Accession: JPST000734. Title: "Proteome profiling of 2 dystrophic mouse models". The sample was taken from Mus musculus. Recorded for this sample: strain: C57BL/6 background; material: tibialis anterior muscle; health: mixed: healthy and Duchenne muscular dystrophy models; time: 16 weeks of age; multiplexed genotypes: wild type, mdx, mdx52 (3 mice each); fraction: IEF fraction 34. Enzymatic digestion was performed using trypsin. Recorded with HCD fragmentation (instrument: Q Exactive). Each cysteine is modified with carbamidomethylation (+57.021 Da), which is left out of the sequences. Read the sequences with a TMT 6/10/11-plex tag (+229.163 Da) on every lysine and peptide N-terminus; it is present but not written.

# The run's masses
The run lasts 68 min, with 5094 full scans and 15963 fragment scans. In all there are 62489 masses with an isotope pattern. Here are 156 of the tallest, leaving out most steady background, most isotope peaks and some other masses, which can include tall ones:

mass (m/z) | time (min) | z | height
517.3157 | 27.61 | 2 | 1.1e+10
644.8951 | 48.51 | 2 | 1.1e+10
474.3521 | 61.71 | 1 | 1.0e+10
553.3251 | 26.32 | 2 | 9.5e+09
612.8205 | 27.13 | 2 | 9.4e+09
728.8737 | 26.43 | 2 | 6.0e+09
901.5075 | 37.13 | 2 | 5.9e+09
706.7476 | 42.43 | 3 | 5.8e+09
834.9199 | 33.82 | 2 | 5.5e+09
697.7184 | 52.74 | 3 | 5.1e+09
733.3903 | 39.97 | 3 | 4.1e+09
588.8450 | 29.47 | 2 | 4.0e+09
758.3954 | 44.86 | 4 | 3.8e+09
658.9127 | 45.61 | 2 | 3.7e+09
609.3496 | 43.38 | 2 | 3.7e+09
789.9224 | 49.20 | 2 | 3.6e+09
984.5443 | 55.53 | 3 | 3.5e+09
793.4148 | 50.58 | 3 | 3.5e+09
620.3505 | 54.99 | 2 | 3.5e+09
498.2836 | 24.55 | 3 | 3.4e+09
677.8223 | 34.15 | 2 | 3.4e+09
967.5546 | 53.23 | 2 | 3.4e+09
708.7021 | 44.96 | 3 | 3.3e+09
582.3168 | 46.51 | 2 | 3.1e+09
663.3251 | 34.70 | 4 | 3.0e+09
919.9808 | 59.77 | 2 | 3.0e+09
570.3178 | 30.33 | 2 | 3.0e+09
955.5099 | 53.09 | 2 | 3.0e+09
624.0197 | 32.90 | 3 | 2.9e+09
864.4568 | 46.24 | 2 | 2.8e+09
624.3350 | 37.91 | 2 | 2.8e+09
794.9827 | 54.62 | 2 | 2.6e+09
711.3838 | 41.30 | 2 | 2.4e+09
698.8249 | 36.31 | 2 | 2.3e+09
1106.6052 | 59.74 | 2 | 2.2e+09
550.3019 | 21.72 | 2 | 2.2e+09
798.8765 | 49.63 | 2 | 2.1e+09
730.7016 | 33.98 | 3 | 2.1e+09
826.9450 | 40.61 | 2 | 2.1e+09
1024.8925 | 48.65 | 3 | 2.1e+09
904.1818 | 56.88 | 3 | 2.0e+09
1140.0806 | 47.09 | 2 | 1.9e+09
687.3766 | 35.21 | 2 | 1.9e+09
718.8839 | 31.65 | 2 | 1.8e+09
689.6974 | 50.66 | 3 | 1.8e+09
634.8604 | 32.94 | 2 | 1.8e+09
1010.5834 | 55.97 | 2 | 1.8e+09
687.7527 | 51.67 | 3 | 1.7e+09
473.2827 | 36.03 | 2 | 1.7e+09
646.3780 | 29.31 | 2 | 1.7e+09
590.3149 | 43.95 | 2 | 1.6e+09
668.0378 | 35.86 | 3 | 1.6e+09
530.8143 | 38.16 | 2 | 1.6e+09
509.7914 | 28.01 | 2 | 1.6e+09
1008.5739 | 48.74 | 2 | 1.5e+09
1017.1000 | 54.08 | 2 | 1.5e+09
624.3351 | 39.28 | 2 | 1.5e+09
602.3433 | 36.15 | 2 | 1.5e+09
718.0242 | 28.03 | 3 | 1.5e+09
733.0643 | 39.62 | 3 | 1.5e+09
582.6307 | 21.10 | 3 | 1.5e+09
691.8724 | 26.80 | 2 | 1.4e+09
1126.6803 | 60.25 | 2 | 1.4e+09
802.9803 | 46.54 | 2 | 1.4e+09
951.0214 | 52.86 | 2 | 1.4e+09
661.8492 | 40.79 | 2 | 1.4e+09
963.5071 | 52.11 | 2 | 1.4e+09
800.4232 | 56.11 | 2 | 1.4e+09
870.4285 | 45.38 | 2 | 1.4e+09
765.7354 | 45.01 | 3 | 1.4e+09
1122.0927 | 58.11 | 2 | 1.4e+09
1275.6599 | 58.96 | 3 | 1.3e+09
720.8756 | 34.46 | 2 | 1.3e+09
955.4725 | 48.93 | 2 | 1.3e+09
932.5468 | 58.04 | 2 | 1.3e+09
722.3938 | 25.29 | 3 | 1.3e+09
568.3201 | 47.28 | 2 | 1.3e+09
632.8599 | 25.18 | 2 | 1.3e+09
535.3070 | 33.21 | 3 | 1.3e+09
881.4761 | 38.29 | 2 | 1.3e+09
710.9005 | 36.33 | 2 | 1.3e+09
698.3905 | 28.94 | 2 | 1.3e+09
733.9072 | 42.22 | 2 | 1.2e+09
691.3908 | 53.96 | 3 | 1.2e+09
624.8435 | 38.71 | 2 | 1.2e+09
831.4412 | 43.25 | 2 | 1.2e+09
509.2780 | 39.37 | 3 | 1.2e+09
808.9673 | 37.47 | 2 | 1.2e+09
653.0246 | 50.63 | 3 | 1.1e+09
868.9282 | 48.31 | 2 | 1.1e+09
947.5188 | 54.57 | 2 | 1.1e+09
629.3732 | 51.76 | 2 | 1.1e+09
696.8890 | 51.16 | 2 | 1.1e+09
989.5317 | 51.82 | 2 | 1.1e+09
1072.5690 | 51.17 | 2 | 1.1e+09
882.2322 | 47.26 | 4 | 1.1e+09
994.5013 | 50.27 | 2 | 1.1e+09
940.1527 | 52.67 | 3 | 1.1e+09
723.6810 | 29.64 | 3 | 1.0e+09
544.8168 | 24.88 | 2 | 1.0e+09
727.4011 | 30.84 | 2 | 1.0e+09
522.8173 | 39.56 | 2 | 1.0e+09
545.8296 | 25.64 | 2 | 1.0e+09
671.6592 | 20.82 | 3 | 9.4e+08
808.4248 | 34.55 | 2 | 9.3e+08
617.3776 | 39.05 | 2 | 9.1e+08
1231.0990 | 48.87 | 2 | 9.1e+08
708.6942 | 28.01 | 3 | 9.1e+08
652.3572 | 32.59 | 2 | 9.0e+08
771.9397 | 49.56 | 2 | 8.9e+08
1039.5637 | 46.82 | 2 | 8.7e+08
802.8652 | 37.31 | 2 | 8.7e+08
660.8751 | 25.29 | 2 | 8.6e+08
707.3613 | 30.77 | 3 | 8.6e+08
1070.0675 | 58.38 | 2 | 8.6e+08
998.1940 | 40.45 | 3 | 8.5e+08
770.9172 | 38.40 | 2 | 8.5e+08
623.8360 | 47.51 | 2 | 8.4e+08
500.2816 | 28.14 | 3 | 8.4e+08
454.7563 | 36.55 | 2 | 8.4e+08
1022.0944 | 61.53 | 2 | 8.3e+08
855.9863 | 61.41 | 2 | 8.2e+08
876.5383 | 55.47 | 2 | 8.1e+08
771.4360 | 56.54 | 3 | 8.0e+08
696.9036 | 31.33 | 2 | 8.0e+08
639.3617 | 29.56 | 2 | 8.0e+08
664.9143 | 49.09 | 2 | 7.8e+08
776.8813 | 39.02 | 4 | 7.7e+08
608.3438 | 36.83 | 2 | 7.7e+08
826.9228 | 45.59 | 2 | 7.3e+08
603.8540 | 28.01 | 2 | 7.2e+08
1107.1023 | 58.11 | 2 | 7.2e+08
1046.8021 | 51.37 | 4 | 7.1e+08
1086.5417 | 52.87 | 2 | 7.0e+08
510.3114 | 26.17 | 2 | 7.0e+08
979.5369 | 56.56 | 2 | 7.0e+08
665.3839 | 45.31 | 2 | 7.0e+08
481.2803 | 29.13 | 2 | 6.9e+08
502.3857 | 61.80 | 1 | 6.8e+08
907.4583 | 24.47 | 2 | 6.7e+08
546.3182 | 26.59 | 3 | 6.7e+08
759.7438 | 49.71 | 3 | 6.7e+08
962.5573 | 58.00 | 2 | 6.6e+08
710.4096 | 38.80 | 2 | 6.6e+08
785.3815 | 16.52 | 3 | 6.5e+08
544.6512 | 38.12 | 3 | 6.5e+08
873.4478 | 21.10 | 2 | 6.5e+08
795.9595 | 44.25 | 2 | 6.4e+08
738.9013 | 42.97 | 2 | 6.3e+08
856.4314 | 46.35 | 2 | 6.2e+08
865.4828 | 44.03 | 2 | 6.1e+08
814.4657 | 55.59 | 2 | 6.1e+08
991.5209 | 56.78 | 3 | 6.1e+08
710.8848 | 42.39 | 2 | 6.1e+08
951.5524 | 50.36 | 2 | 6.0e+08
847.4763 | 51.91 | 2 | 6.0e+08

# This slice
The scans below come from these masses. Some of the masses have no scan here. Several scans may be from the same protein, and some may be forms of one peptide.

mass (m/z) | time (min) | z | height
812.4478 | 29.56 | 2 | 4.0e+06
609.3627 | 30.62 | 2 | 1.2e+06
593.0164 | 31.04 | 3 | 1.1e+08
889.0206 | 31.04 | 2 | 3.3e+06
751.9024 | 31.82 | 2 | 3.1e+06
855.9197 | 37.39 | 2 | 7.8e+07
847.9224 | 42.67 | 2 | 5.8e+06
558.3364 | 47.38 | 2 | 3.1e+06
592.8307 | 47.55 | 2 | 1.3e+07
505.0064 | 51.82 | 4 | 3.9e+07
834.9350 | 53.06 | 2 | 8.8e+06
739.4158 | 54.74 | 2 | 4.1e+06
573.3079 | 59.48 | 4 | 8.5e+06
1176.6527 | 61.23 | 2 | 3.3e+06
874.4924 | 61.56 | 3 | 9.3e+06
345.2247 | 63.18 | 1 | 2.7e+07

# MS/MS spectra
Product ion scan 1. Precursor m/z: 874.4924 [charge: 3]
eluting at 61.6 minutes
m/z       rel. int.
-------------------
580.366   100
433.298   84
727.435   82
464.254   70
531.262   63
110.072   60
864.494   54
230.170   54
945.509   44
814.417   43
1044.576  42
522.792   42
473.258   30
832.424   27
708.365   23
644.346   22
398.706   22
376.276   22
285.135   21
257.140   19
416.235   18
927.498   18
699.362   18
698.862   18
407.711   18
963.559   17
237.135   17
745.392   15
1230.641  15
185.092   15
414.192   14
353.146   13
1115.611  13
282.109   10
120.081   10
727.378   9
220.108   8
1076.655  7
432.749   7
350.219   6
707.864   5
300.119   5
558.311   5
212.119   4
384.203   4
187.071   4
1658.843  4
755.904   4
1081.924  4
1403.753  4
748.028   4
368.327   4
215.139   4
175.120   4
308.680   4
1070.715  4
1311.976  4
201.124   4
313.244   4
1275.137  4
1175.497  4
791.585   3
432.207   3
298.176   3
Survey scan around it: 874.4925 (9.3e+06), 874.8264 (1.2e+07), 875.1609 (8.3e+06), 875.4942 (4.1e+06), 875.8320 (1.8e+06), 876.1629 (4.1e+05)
Interpretation: ADDITSLVADTTLLVHFFGK (99%)
From: Calcium uptake protein 3, mitochondrial (Micu3, Q9CTY5)
Fragment matches: 376.276 is y1; 433.298 is y2; 580.366 is y3; 727.435 is y4; 864.494 is y5; 432.749 is y5 2+; 963.559 is y6; 1076.655 is y7; 416.235 is b2; 531.262 is b3; 644.346 is b4; 745.392 is b5; 832.424 is b6; 945.509 is b7; 1044.576 is b8; 1115.611 is b9; 1230.641 is b10; 727.378 is b5-H2O; 814.417 is b6-H2O; 927.498 is b7-H2O; 187.071 is internal-AD; 201.124 is internal-SL; 215.139 is internal-IT; 237.135 is internal-VH; 257.140 is internal-HF-CO; 285.135 is internal-HF; 350.219 is internal-LVH; 384.203 is internal-VHF; 432.207 is internal-HFF; 110.072 is immonium H; 120.081 is immonium F; 230.170 is intact tag

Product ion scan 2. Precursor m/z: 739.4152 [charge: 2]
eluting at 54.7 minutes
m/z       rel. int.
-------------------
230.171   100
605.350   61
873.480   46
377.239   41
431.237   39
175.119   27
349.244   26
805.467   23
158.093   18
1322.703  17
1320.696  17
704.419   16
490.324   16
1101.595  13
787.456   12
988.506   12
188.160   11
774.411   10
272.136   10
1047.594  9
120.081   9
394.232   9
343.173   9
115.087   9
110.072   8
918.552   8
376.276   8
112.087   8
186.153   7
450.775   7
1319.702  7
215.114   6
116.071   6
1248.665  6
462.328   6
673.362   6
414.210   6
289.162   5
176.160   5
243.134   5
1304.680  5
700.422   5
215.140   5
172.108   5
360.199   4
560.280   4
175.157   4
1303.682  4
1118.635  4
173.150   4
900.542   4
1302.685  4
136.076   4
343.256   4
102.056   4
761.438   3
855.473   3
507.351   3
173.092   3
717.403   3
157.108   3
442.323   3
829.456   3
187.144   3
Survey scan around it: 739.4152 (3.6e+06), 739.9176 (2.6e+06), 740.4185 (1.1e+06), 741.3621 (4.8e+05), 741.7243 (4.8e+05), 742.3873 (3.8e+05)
Interpretation: FLDVTLEAAGGR (99%)
From: Kelch-like protein 21 (Klhl21, Q3U410)
Fragment matches: 175.119 is y1; 289.162 is y3; 360.199 is y4; 431.237 is y5; 560.280 is y6; 673.362 is y7; 774.411 is y8; 873.480 is y9; 988.506 is y10; 1101.595 is y11; 377.239 is b1; 490.324 is b2; 605.350 is b3; 704.419 is b4; 805.467 is b5; 918.552 is b6; 1047.594 is b7; 1118.635 is b8; 157.108 is y1-H2O; 158.093 is y1-NH3; 215.114 is y2-NH3; 272.136 is y3-NH3; 343.173 is y4-NH3; 414.210 is y5-NH3; 855.473 is y9-H2O; 787.456 is b5-H2O; 900.542 is b6-H2O; 349.244 is a1; 462.328 is a2; 187.144 is internal-TL-CO; 215.140 is internal-TL; 243.134 is internal-LE; 102.056 is immonium E; 112.087 is immonium R-NH3; 120.081 is immonium F; 230.171 is intact tag

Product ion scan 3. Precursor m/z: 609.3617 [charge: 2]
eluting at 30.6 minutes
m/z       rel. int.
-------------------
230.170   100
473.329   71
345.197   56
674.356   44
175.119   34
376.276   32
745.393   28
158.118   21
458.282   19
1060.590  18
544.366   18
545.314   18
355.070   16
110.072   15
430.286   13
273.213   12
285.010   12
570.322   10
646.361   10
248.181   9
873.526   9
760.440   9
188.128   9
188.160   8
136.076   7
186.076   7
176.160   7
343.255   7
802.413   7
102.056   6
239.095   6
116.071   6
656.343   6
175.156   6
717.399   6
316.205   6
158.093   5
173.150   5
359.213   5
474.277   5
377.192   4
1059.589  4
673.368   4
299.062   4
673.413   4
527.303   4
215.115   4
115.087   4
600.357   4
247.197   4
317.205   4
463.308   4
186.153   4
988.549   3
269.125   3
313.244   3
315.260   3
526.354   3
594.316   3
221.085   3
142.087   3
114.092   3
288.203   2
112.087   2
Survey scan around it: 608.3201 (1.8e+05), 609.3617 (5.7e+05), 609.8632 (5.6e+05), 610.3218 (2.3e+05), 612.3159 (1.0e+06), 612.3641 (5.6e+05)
Interpretation: DLSEAPK (99%)
From: Myosin-binding protein H-like (Mybphl, Q5FW53)
Fragment matches: 376.276 is y1; 473.329 is y2; 544.366 is y3; 673.413 is y4; 760.440 is y5; 873.526 is y6; 345.197 is b1; 458.282 is b2; 545.314 is b3; 674.356 is b4; 745.393 is b5; 526.354 is y3-H2O; 527.303 is b3-H2O; 656.343 is b4-H2O; 317.205 is a1; 430.286 is a2; 646.361 is a4; 717.399 is a5; 600.357 is precursor-H2O 2+; 102.056 is immonium E; 230.170 is intact tag

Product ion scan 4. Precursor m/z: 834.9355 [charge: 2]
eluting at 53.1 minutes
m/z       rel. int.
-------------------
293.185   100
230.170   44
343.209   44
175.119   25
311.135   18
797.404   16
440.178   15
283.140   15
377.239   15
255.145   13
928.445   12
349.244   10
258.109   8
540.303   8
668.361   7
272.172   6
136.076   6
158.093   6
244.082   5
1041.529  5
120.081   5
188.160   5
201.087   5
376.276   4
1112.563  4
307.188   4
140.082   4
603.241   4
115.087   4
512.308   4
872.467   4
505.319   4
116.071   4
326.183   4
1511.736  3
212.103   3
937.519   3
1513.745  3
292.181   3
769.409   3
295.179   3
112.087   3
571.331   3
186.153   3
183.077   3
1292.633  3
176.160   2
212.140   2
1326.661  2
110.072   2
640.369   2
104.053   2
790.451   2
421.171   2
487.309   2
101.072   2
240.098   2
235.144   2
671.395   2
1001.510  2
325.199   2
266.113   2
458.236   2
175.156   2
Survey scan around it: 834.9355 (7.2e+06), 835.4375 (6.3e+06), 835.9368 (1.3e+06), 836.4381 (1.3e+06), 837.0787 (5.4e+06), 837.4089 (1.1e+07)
Interpretation: FYQEMLAVDAPR (99%)
From: Insulin-degrading enzyme (Ide, Q9JHR7)
Fragment matches: 175.119 is y1; 272.172 is y2; 343.209 is y3; 458.236 is y4; 872.467 is y8; 1001.510 is y9; 1292.633 is y11; 377.239 is b1; 540.303 is b2; 668.361 is b3; 797.404 is b4; 928.445 is b5; 1041.529 is b6; 1112.563 is b7; 1326.661 is b9; 158.093 is y1-NH3; 255.145 is y2-NH3; 325.199 is y3-H2O; 326.183 is y3-NH3; 349.244 is a1; 512.308 is a2; 640.369 is a3; 769.409 is a4; 240.098 is internal-QE-H2O; 258.109 is internal-QE; 421.171 is internal-YQE; 101.072 is immonium Q; 104.053 is immonium M; 112.087 is immonium R-NH3; 120.081 is immonium F; 136.076 is immonium Y; 230.170 is intact tag

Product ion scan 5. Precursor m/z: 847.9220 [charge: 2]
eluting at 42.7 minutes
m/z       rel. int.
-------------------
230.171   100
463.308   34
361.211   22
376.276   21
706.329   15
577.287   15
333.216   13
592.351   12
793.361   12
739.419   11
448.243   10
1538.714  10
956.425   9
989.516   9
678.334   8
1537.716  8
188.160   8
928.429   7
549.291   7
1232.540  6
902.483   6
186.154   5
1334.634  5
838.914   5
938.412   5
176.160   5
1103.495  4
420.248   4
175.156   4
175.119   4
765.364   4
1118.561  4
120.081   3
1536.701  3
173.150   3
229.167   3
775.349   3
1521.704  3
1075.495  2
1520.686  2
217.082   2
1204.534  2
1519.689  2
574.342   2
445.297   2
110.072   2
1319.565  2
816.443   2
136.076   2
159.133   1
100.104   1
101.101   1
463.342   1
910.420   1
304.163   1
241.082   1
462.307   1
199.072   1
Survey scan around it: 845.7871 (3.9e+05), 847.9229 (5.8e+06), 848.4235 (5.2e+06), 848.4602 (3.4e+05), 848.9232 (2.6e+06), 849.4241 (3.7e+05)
Interpretation: MSEESYFESK (99%)
From: Isoform ZAKbeta of Mitogen-activated protein kinase kinase kinase 20 (Map3k20, Q9ESL4-2)
Fragment matches: 376.276 is y1; 463.308 is y2; 592.351 is y3; 739.419 is y4; 902.483 is y5; 989.516 is y6; 1118.561 is y7; 1334.634 is y9; 361.211 is b1; 448.243 is b2; 577.287 is b3; 706.329 is b4; 793.361 is b5; 956.425 is b6; 1103.495 is b7; 1232.540 is b8; 1319.565 is b9; 445.297 is y2-H2O; 574.342 is y3-H2O; 775.349 is b5-H2O; 938.412 is b6-H2O; 333.216 is a1; 420.248 is a2; 549.291 is a3; 678.334 is a4; 765.364 is a5; 928.429 is a6; 1075.495 is a7; 1204.534 is a8; 838.914 is precursor-H2O 2+; 199.072 is internal-SE-H2O; 217.082 is internal-SE; 120.081 is immonium F; 136.076 is immonium Y; 230.171 is intact tag

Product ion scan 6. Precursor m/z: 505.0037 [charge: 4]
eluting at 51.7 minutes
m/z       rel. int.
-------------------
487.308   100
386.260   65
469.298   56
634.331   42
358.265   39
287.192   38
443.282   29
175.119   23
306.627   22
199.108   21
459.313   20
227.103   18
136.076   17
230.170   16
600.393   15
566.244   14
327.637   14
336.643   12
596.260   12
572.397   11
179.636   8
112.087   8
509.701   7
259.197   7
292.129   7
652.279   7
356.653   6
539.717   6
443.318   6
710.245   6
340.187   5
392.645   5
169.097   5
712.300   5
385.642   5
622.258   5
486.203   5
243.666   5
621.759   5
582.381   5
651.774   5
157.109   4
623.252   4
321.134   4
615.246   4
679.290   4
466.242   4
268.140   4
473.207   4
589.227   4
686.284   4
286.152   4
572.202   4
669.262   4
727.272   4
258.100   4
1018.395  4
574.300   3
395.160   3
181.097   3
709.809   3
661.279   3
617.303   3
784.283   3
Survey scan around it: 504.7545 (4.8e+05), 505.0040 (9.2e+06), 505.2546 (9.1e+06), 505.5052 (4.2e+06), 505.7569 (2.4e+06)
Interpretation: GVTLPELYQDPAYQR with a calcium ion in place of two protons (+37.947 Da) (unlocalised) (90%)
From: Carnitine O-palmitoyltransferase 2, mitochondrial (Cpt2, P52825)
Fragment matches: 175.119 is y1; 466.242 is y3; 634.331 is y5; 539.717 is y8 2+; 596.260 is y9 2+; 287.192 is b1; 386.260 is b2; 487.308 is b3; 600.393 is b4; 157.109 is y1-H2O; 286.152 is y2-NH3; 617.303 is y5-NH3; 385.642 is y6-NH3 2+; 651.774 is y10-H2O 2+; 469.298 is b3-H2O; 582.381 is b4-H2O; 259.197 is a1; 358.265 is a2; 459.313 is a3; 572.397 is a4; 169.097 is internal-PA; 199.108 is internal-PE-CO; 227.103 is internal-PE; 292.129 is internal-YQ; 340.187 is internal-LPE; 784.283 is internal-PELYQD(ca); 112.087 is immonium R-NH3; 136.076 is immonium Y; 230.170 is intact tag; 652.279 is y10-H2O 2+ M+1

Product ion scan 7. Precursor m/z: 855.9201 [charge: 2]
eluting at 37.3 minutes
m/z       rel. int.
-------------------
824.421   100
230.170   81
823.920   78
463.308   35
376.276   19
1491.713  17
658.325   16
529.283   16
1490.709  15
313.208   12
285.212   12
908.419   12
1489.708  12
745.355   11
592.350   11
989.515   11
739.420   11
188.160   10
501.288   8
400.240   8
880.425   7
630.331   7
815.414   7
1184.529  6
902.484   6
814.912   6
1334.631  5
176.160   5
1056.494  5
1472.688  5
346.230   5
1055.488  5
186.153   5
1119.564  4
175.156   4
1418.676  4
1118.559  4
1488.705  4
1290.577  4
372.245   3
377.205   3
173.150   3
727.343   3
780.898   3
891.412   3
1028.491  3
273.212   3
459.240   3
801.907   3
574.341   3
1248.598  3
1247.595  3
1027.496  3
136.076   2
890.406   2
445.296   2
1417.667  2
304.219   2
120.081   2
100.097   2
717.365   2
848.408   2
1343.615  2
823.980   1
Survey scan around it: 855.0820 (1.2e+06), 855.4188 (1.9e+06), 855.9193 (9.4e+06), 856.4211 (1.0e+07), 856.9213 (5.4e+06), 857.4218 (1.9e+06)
Compared with scan 5, the neutral mass is about 16.00 Da heavier. Shared peaks include scan 5's y1, y2, y3, y4, y5, y6, y7 and y9. Moved by the same mass: scan 5's b1 to 377.205.
Interpretation: M(ox)SEESYFESK (99%)
From: Isoform ZAKbeta of Mitogen-activated protein kinase kinase kinase 20 (Map3k20, Q9ESL4-2)
Fragment matches: 376.276 is y1; 463.308 is y2; 592.350 is y3; 739.420 is y4; 902.484 is y5; 989.515 is y6; 1118.559 is y7; 1247.595 is y8; 1334.631 is y9; 377.205 is b1; 445.296 is y2-H2O; 574.341 is y3-H2O; 400.240 is b2-CH4SO; 529.283 is b3-CH4SO; 658.325 is b4-CH4SO; 745.355 is b5-CH4SO; 908.419 is b6-CH4SO; 1055.488 is b7-CH4SO; 1184.529 is b8-CH4SO; 823.920 is precursor-CH4SO 2+; 120.081 is immonium F; 136.076 is immonium Y; 230.170 is intact tag; 824.421 is precursor-CH4SO 2+ M+1; 1056.494 is b7-CH4SO M+1; 1119.564 is y7 M+1; 1248.598 is y8 M+1

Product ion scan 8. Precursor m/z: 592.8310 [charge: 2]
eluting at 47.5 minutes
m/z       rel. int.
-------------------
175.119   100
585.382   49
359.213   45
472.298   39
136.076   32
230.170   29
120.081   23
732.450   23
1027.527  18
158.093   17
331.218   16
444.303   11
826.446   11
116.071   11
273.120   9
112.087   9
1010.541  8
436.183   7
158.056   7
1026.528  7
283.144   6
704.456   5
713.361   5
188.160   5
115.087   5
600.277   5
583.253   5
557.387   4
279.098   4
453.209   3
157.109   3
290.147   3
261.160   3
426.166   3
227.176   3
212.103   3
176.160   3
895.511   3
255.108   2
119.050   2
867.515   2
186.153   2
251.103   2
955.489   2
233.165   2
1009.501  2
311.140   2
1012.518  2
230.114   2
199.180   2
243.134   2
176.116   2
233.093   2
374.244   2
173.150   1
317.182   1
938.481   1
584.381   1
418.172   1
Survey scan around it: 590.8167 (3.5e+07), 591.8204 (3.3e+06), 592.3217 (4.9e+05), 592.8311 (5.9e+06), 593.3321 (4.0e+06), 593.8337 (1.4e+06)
Interpretation: EILFYDR (99%)
From: RNA cytosine C(5)-methyltransferase NSUN2 (Nsun2, Q1HFZ0)
Fragment matches: 175.119 is y1; 290.147 is y2; 453.209 is y3; 600.277 is y4; 713.361 is y5; 826.446 is y6; 359.213 is b1; 472.298 is b2; 585.382 is b3; 732.450 is b4; 895.511 is b5; 1010.541 is b6; 157.109 is y1-H2O; 158.093 is y1-NH3; 273.120 is y2-NH3; 436.183 is y3-NH3; 583.253 is y4-NH3; 331.218 is a1; 444.303 is a2; 557.387 is a3; 704.456 is a4; 867.515 is a5; 199.180 is internal-IL-CO; 227.176 is internal-IL; 233.165 is internal-LF-CO; 251.103 is internal-YD-CO; 261.160 is internal-LF; 279.098 is internal-YD; 283.144 is internal-FY-CO; 311.140 is internal-FY; 374.244 is internal-ILF; 426.166 is internal-FYD; 112.087 is immonium R-NH3; 120.081 is immonium F; 136.076 is immonium Y; 230.170 is intact tag

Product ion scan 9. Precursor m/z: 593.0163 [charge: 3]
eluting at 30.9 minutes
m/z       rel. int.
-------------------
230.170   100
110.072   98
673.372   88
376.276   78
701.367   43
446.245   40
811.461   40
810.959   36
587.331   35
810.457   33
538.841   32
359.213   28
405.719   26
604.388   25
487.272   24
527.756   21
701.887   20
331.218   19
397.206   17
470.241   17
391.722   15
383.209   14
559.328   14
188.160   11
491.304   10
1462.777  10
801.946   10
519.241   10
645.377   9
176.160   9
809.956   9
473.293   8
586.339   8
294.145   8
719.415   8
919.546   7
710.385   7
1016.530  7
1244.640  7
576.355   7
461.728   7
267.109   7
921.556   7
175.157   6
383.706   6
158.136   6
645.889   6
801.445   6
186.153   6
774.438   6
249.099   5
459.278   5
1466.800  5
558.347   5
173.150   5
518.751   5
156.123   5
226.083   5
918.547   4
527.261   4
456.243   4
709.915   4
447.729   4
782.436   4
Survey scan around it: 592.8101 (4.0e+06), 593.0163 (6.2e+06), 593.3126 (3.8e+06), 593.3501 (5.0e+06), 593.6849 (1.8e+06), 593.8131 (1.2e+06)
Interpretation: EQVDKDLDK (99%)
From: Exopolyphosphatase PRUNE1 (Prune1, Q8BIW1)
Fragment matches: 376.276 is y1; 491.304 is y2; 604.388 is y3; 719.415 is y4; 538.841 is y5 2+; 645.889 is y7 2+; 709.915 is y8 2+; 359.213 is b1; 487.272 is b2; 586.339 is b3; 701.367 is b4; 587.331 is b6 2+; 473.293 is y2-H2O; 470.241 is b2-NH3; 331.218 is a1; 459.278 is a2; 558.347 is a3; 673.372 is a4; 230.170 is intact tag

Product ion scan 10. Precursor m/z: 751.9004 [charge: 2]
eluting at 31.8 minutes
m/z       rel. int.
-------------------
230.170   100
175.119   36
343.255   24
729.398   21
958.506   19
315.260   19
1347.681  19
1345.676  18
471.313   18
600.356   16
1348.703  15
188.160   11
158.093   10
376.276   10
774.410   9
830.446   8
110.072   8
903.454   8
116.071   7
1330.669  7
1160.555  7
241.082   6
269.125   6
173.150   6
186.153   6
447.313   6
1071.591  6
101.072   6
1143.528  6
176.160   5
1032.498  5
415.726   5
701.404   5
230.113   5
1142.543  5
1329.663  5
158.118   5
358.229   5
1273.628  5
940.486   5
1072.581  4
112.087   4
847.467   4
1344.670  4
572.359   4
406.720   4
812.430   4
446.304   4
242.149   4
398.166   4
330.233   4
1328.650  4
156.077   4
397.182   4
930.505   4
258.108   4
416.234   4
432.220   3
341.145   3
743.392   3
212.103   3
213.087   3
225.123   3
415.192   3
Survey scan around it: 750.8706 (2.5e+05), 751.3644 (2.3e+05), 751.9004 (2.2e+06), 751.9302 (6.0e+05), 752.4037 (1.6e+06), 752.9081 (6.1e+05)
Interpretation: LQEETQLQER (90%)
From: Transmembrane and coiled-coil domain-containing protein 6 (Tmco6, Q8BQX5)
Fragment matches: 175.119 is y1; 432.220 is y3; 774.410 is y6; 903.454 is y7; 1032.498 is y8; 1160.555 is y9; 343.255 is b1; 471.313 is b2; 600.356 is b3; 729.398 is b4; 830.446 is b5; 958.506 is b6; 1071.591 is b7; 158.093 is y1-NH3; 415.192 is y3-NH3; 1142.543 is y9-H2O; 1143.528 is y9-NH3; 812.430 is b5-H2O; 940.486 is b6-H2O; 315.260 is a1; 572.359 is a3; 701.404 is a4; 930.505 is a6; 743.392 is precursor-NH3 2+; 212.103 is internal-TQ-H2O; 230.113 is internal-TQ; 242.149 is internal-QL; 258.108 is internal-QE; 101.072 is immonium Q; 112.087 is immonium R-NH3; 230.170 is intact tag

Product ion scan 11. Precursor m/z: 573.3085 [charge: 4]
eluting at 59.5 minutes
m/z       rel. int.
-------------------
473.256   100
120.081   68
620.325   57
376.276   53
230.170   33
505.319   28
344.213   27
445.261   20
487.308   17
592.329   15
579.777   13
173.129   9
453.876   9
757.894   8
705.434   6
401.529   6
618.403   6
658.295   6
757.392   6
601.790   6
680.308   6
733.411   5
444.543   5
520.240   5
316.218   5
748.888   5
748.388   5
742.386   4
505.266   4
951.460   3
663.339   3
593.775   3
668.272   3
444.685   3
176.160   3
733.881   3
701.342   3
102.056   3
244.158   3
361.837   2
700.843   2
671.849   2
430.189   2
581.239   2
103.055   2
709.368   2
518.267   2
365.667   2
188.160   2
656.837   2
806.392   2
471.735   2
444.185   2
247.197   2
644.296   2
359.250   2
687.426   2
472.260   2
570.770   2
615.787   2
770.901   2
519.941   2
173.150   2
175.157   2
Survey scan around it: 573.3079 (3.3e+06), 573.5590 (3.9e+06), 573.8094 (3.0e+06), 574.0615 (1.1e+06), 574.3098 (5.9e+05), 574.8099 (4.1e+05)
Interpretation: NEFIPTNFEILSLEK, carrying a calcium ion in place of two protons (+37.947 Da) at an undetermined site (90%)
From: Insulin-degrading enzyme (Ide, Q9JHR7)
Fragment matches: 376.276 is y1; 505.319 is y2; 618.403 is y3; 705.434 is y4; 344.213 is b1; 473.256 is b2; 620.325 is b3; 733.411 is b4; 359.250 is y1-NH3; 487.308 is y2-H2O; 244.158 is y2-H2O 2+; 687.426 is y4-H2O; 671.849 is y9-NH3 2+; 316.218 is a1; 445.261 is a2; 592.329 is a3; 102.056 is immonium E; 120.081 is immonium F; 230.170 is intact tag

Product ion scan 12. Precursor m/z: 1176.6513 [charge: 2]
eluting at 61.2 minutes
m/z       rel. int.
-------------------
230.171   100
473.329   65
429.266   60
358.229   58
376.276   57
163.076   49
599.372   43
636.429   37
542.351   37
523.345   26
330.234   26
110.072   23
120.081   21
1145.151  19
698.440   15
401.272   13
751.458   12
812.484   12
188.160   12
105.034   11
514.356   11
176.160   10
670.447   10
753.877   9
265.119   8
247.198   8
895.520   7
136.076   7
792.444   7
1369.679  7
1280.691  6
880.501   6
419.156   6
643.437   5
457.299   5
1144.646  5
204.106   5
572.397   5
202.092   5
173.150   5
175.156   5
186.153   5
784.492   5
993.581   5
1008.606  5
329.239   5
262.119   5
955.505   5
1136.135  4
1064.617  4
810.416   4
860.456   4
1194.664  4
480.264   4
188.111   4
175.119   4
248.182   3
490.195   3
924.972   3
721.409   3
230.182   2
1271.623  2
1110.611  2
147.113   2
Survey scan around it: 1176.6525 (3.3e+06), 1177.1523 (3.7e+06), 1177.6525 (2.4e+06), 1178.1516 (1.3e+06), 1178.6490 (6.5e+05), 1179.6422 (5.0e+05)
Interpretation: QALGVNM(ox)LSEALEDLFK (99%)
From: C2 domain-containing protein 2 (C2cd2, E9Q3C1)
Fragment matches: 376.276 is y1; 523.345 is y2; 636.429 is y3; 751.458 is y4; 880.501 is y5; 993.581 is y6; 1064.617 is y7; 1280.691 is y9; 358.229 is b1; 429.266 is b2; 542.351 is b3; 599.372 is b4; 698.440 is b5; 812.484 is b6; 895.520 is b7-CH4SO; 1008.606 is b8-CH4SO; 330.234 is a1; 401.272 is a2; 514.356 is a3; 670.447 is a5; 784.492 is a6; 1144.646 is precursor-CH4SO 2+; 120.081 is immonium F; 230.171 is intact tag

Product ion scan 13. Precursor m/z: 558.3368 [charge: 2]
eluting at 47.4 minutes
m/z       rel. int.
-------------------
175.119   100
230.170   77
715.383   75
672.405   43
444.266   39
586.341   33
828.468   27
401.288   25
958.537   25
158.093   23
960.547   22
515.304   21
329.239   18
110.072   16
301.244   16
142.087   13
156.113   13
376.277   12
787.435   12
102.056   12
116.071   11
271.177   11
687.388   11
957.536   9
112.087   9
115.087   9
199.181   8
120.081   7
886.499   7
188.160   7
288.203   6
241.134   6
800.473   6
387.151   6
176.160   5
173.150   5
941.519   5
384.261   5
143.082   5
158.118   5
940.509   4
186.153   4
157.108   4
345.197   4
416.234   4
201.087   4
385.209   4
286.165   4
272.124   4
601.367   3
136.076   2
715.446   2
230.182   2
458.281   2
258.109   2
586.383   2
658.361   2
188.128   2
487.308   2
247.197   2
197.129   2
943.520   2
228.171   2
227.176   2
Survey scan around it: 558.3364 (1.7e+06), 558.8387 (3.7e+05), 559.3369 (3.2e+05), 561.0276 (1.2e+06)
Interpretation: VDAAELLR (99%)
From: Nuclear pore complex protein Nup160 (Nup160, Q9Z0W3)
Fragment matches: 175.119 is y1; 288.203 is y2; 401.288 is y3; 601.367 is y5; 672.405 is y6; 787.435 is y7; 329.239 is b1; 444.266 is b2; 515.304 is b3; 586.341 is b4; 715.383 is b5; 828.468 is b6; 157.108 is y1-H2O; 158.093 is y1-NH3; 271.177 is y2-NH3; 384.261 is y3-NH3; 301.244 is a1; 487.308 is a3; 687.388 is a5; 800.473 is a6; 115.087 is internal-AA-CO; 143.082 is internal-AA; 199.181 is internal-LL-CO; 201.087 is internal-AE; 227.176 is internal-LL; 258.109 is internal-DAA; 272.124 is internal-AAE; 385.209 is internal-AAEL; 387.151 is internal-DAAE; 102.056 is immonium E; 112.087 is immonium R-NH3; 230.170 is intact tag

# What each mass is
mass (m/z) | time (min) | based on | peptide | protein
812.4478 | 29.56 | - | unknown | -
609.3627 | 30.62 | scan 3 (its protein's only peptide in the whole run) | DLSEAPK | Mybphl (rests on one peptide)
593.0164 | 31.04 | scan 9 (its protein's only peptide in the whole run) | EQVDKDLDK | Prune1 (rests on one peptide)
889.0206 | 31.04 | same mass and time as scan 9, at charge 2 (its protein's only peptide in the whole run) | EQVDKDLDK | Prune1 (rests on one peptide)
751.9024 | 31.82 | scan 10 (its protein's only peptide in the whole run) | LQEETQLQER | Tmco6 (rests on one peptide)
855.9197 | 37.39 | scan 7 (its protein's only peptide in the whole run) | M(ox)SEESYFESK | Map3k20 (rests on one peptide)
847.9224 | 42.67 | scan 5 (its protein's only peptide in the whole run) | MSEESYFESK | Map3k20 (rests on one peptide)
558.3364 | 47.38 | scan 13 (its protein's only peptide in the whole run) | VDAAELLR | Nup160 (rests on one peptide)
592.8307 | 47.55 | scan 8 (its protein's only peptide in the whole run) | EILFYDR | Nsun2 (rests on one peptide)
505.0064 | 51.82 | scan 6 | GVTLPELYQDPAYQR with a calcium ion in place of two protons (+37.947 Da); the site is not settled | Cpt2
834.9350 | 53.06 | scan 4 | FYQEMLAVDAPR | Ide
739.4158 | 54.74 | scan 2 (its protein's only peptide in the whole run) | FLDVTLEAAGGR | Klhl21 (rests on one peptide)
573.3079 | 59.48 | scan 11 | NEFIPTNFEILSLEK with a calcium ion in place of two protons (+37.947 Da); the site is not settled | Ide
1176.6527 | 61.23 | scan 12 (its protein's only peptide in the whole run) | QALGVNM(ox)LSEALEDLFK | C2cd2 (rests on one peptide)
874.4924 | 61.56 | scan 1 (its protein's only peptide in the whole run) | ADDITSLVADTTLLVHFFGK | Micu3 (rests on one peptide)
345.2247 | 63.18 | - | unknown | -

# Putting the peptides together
- Scans 4 and 11: 2 peptides of Insulin-degrading enzyme (Ide, Q9JHR7). These scans cover residues 528-542 and 939-950 of its 1019 residues.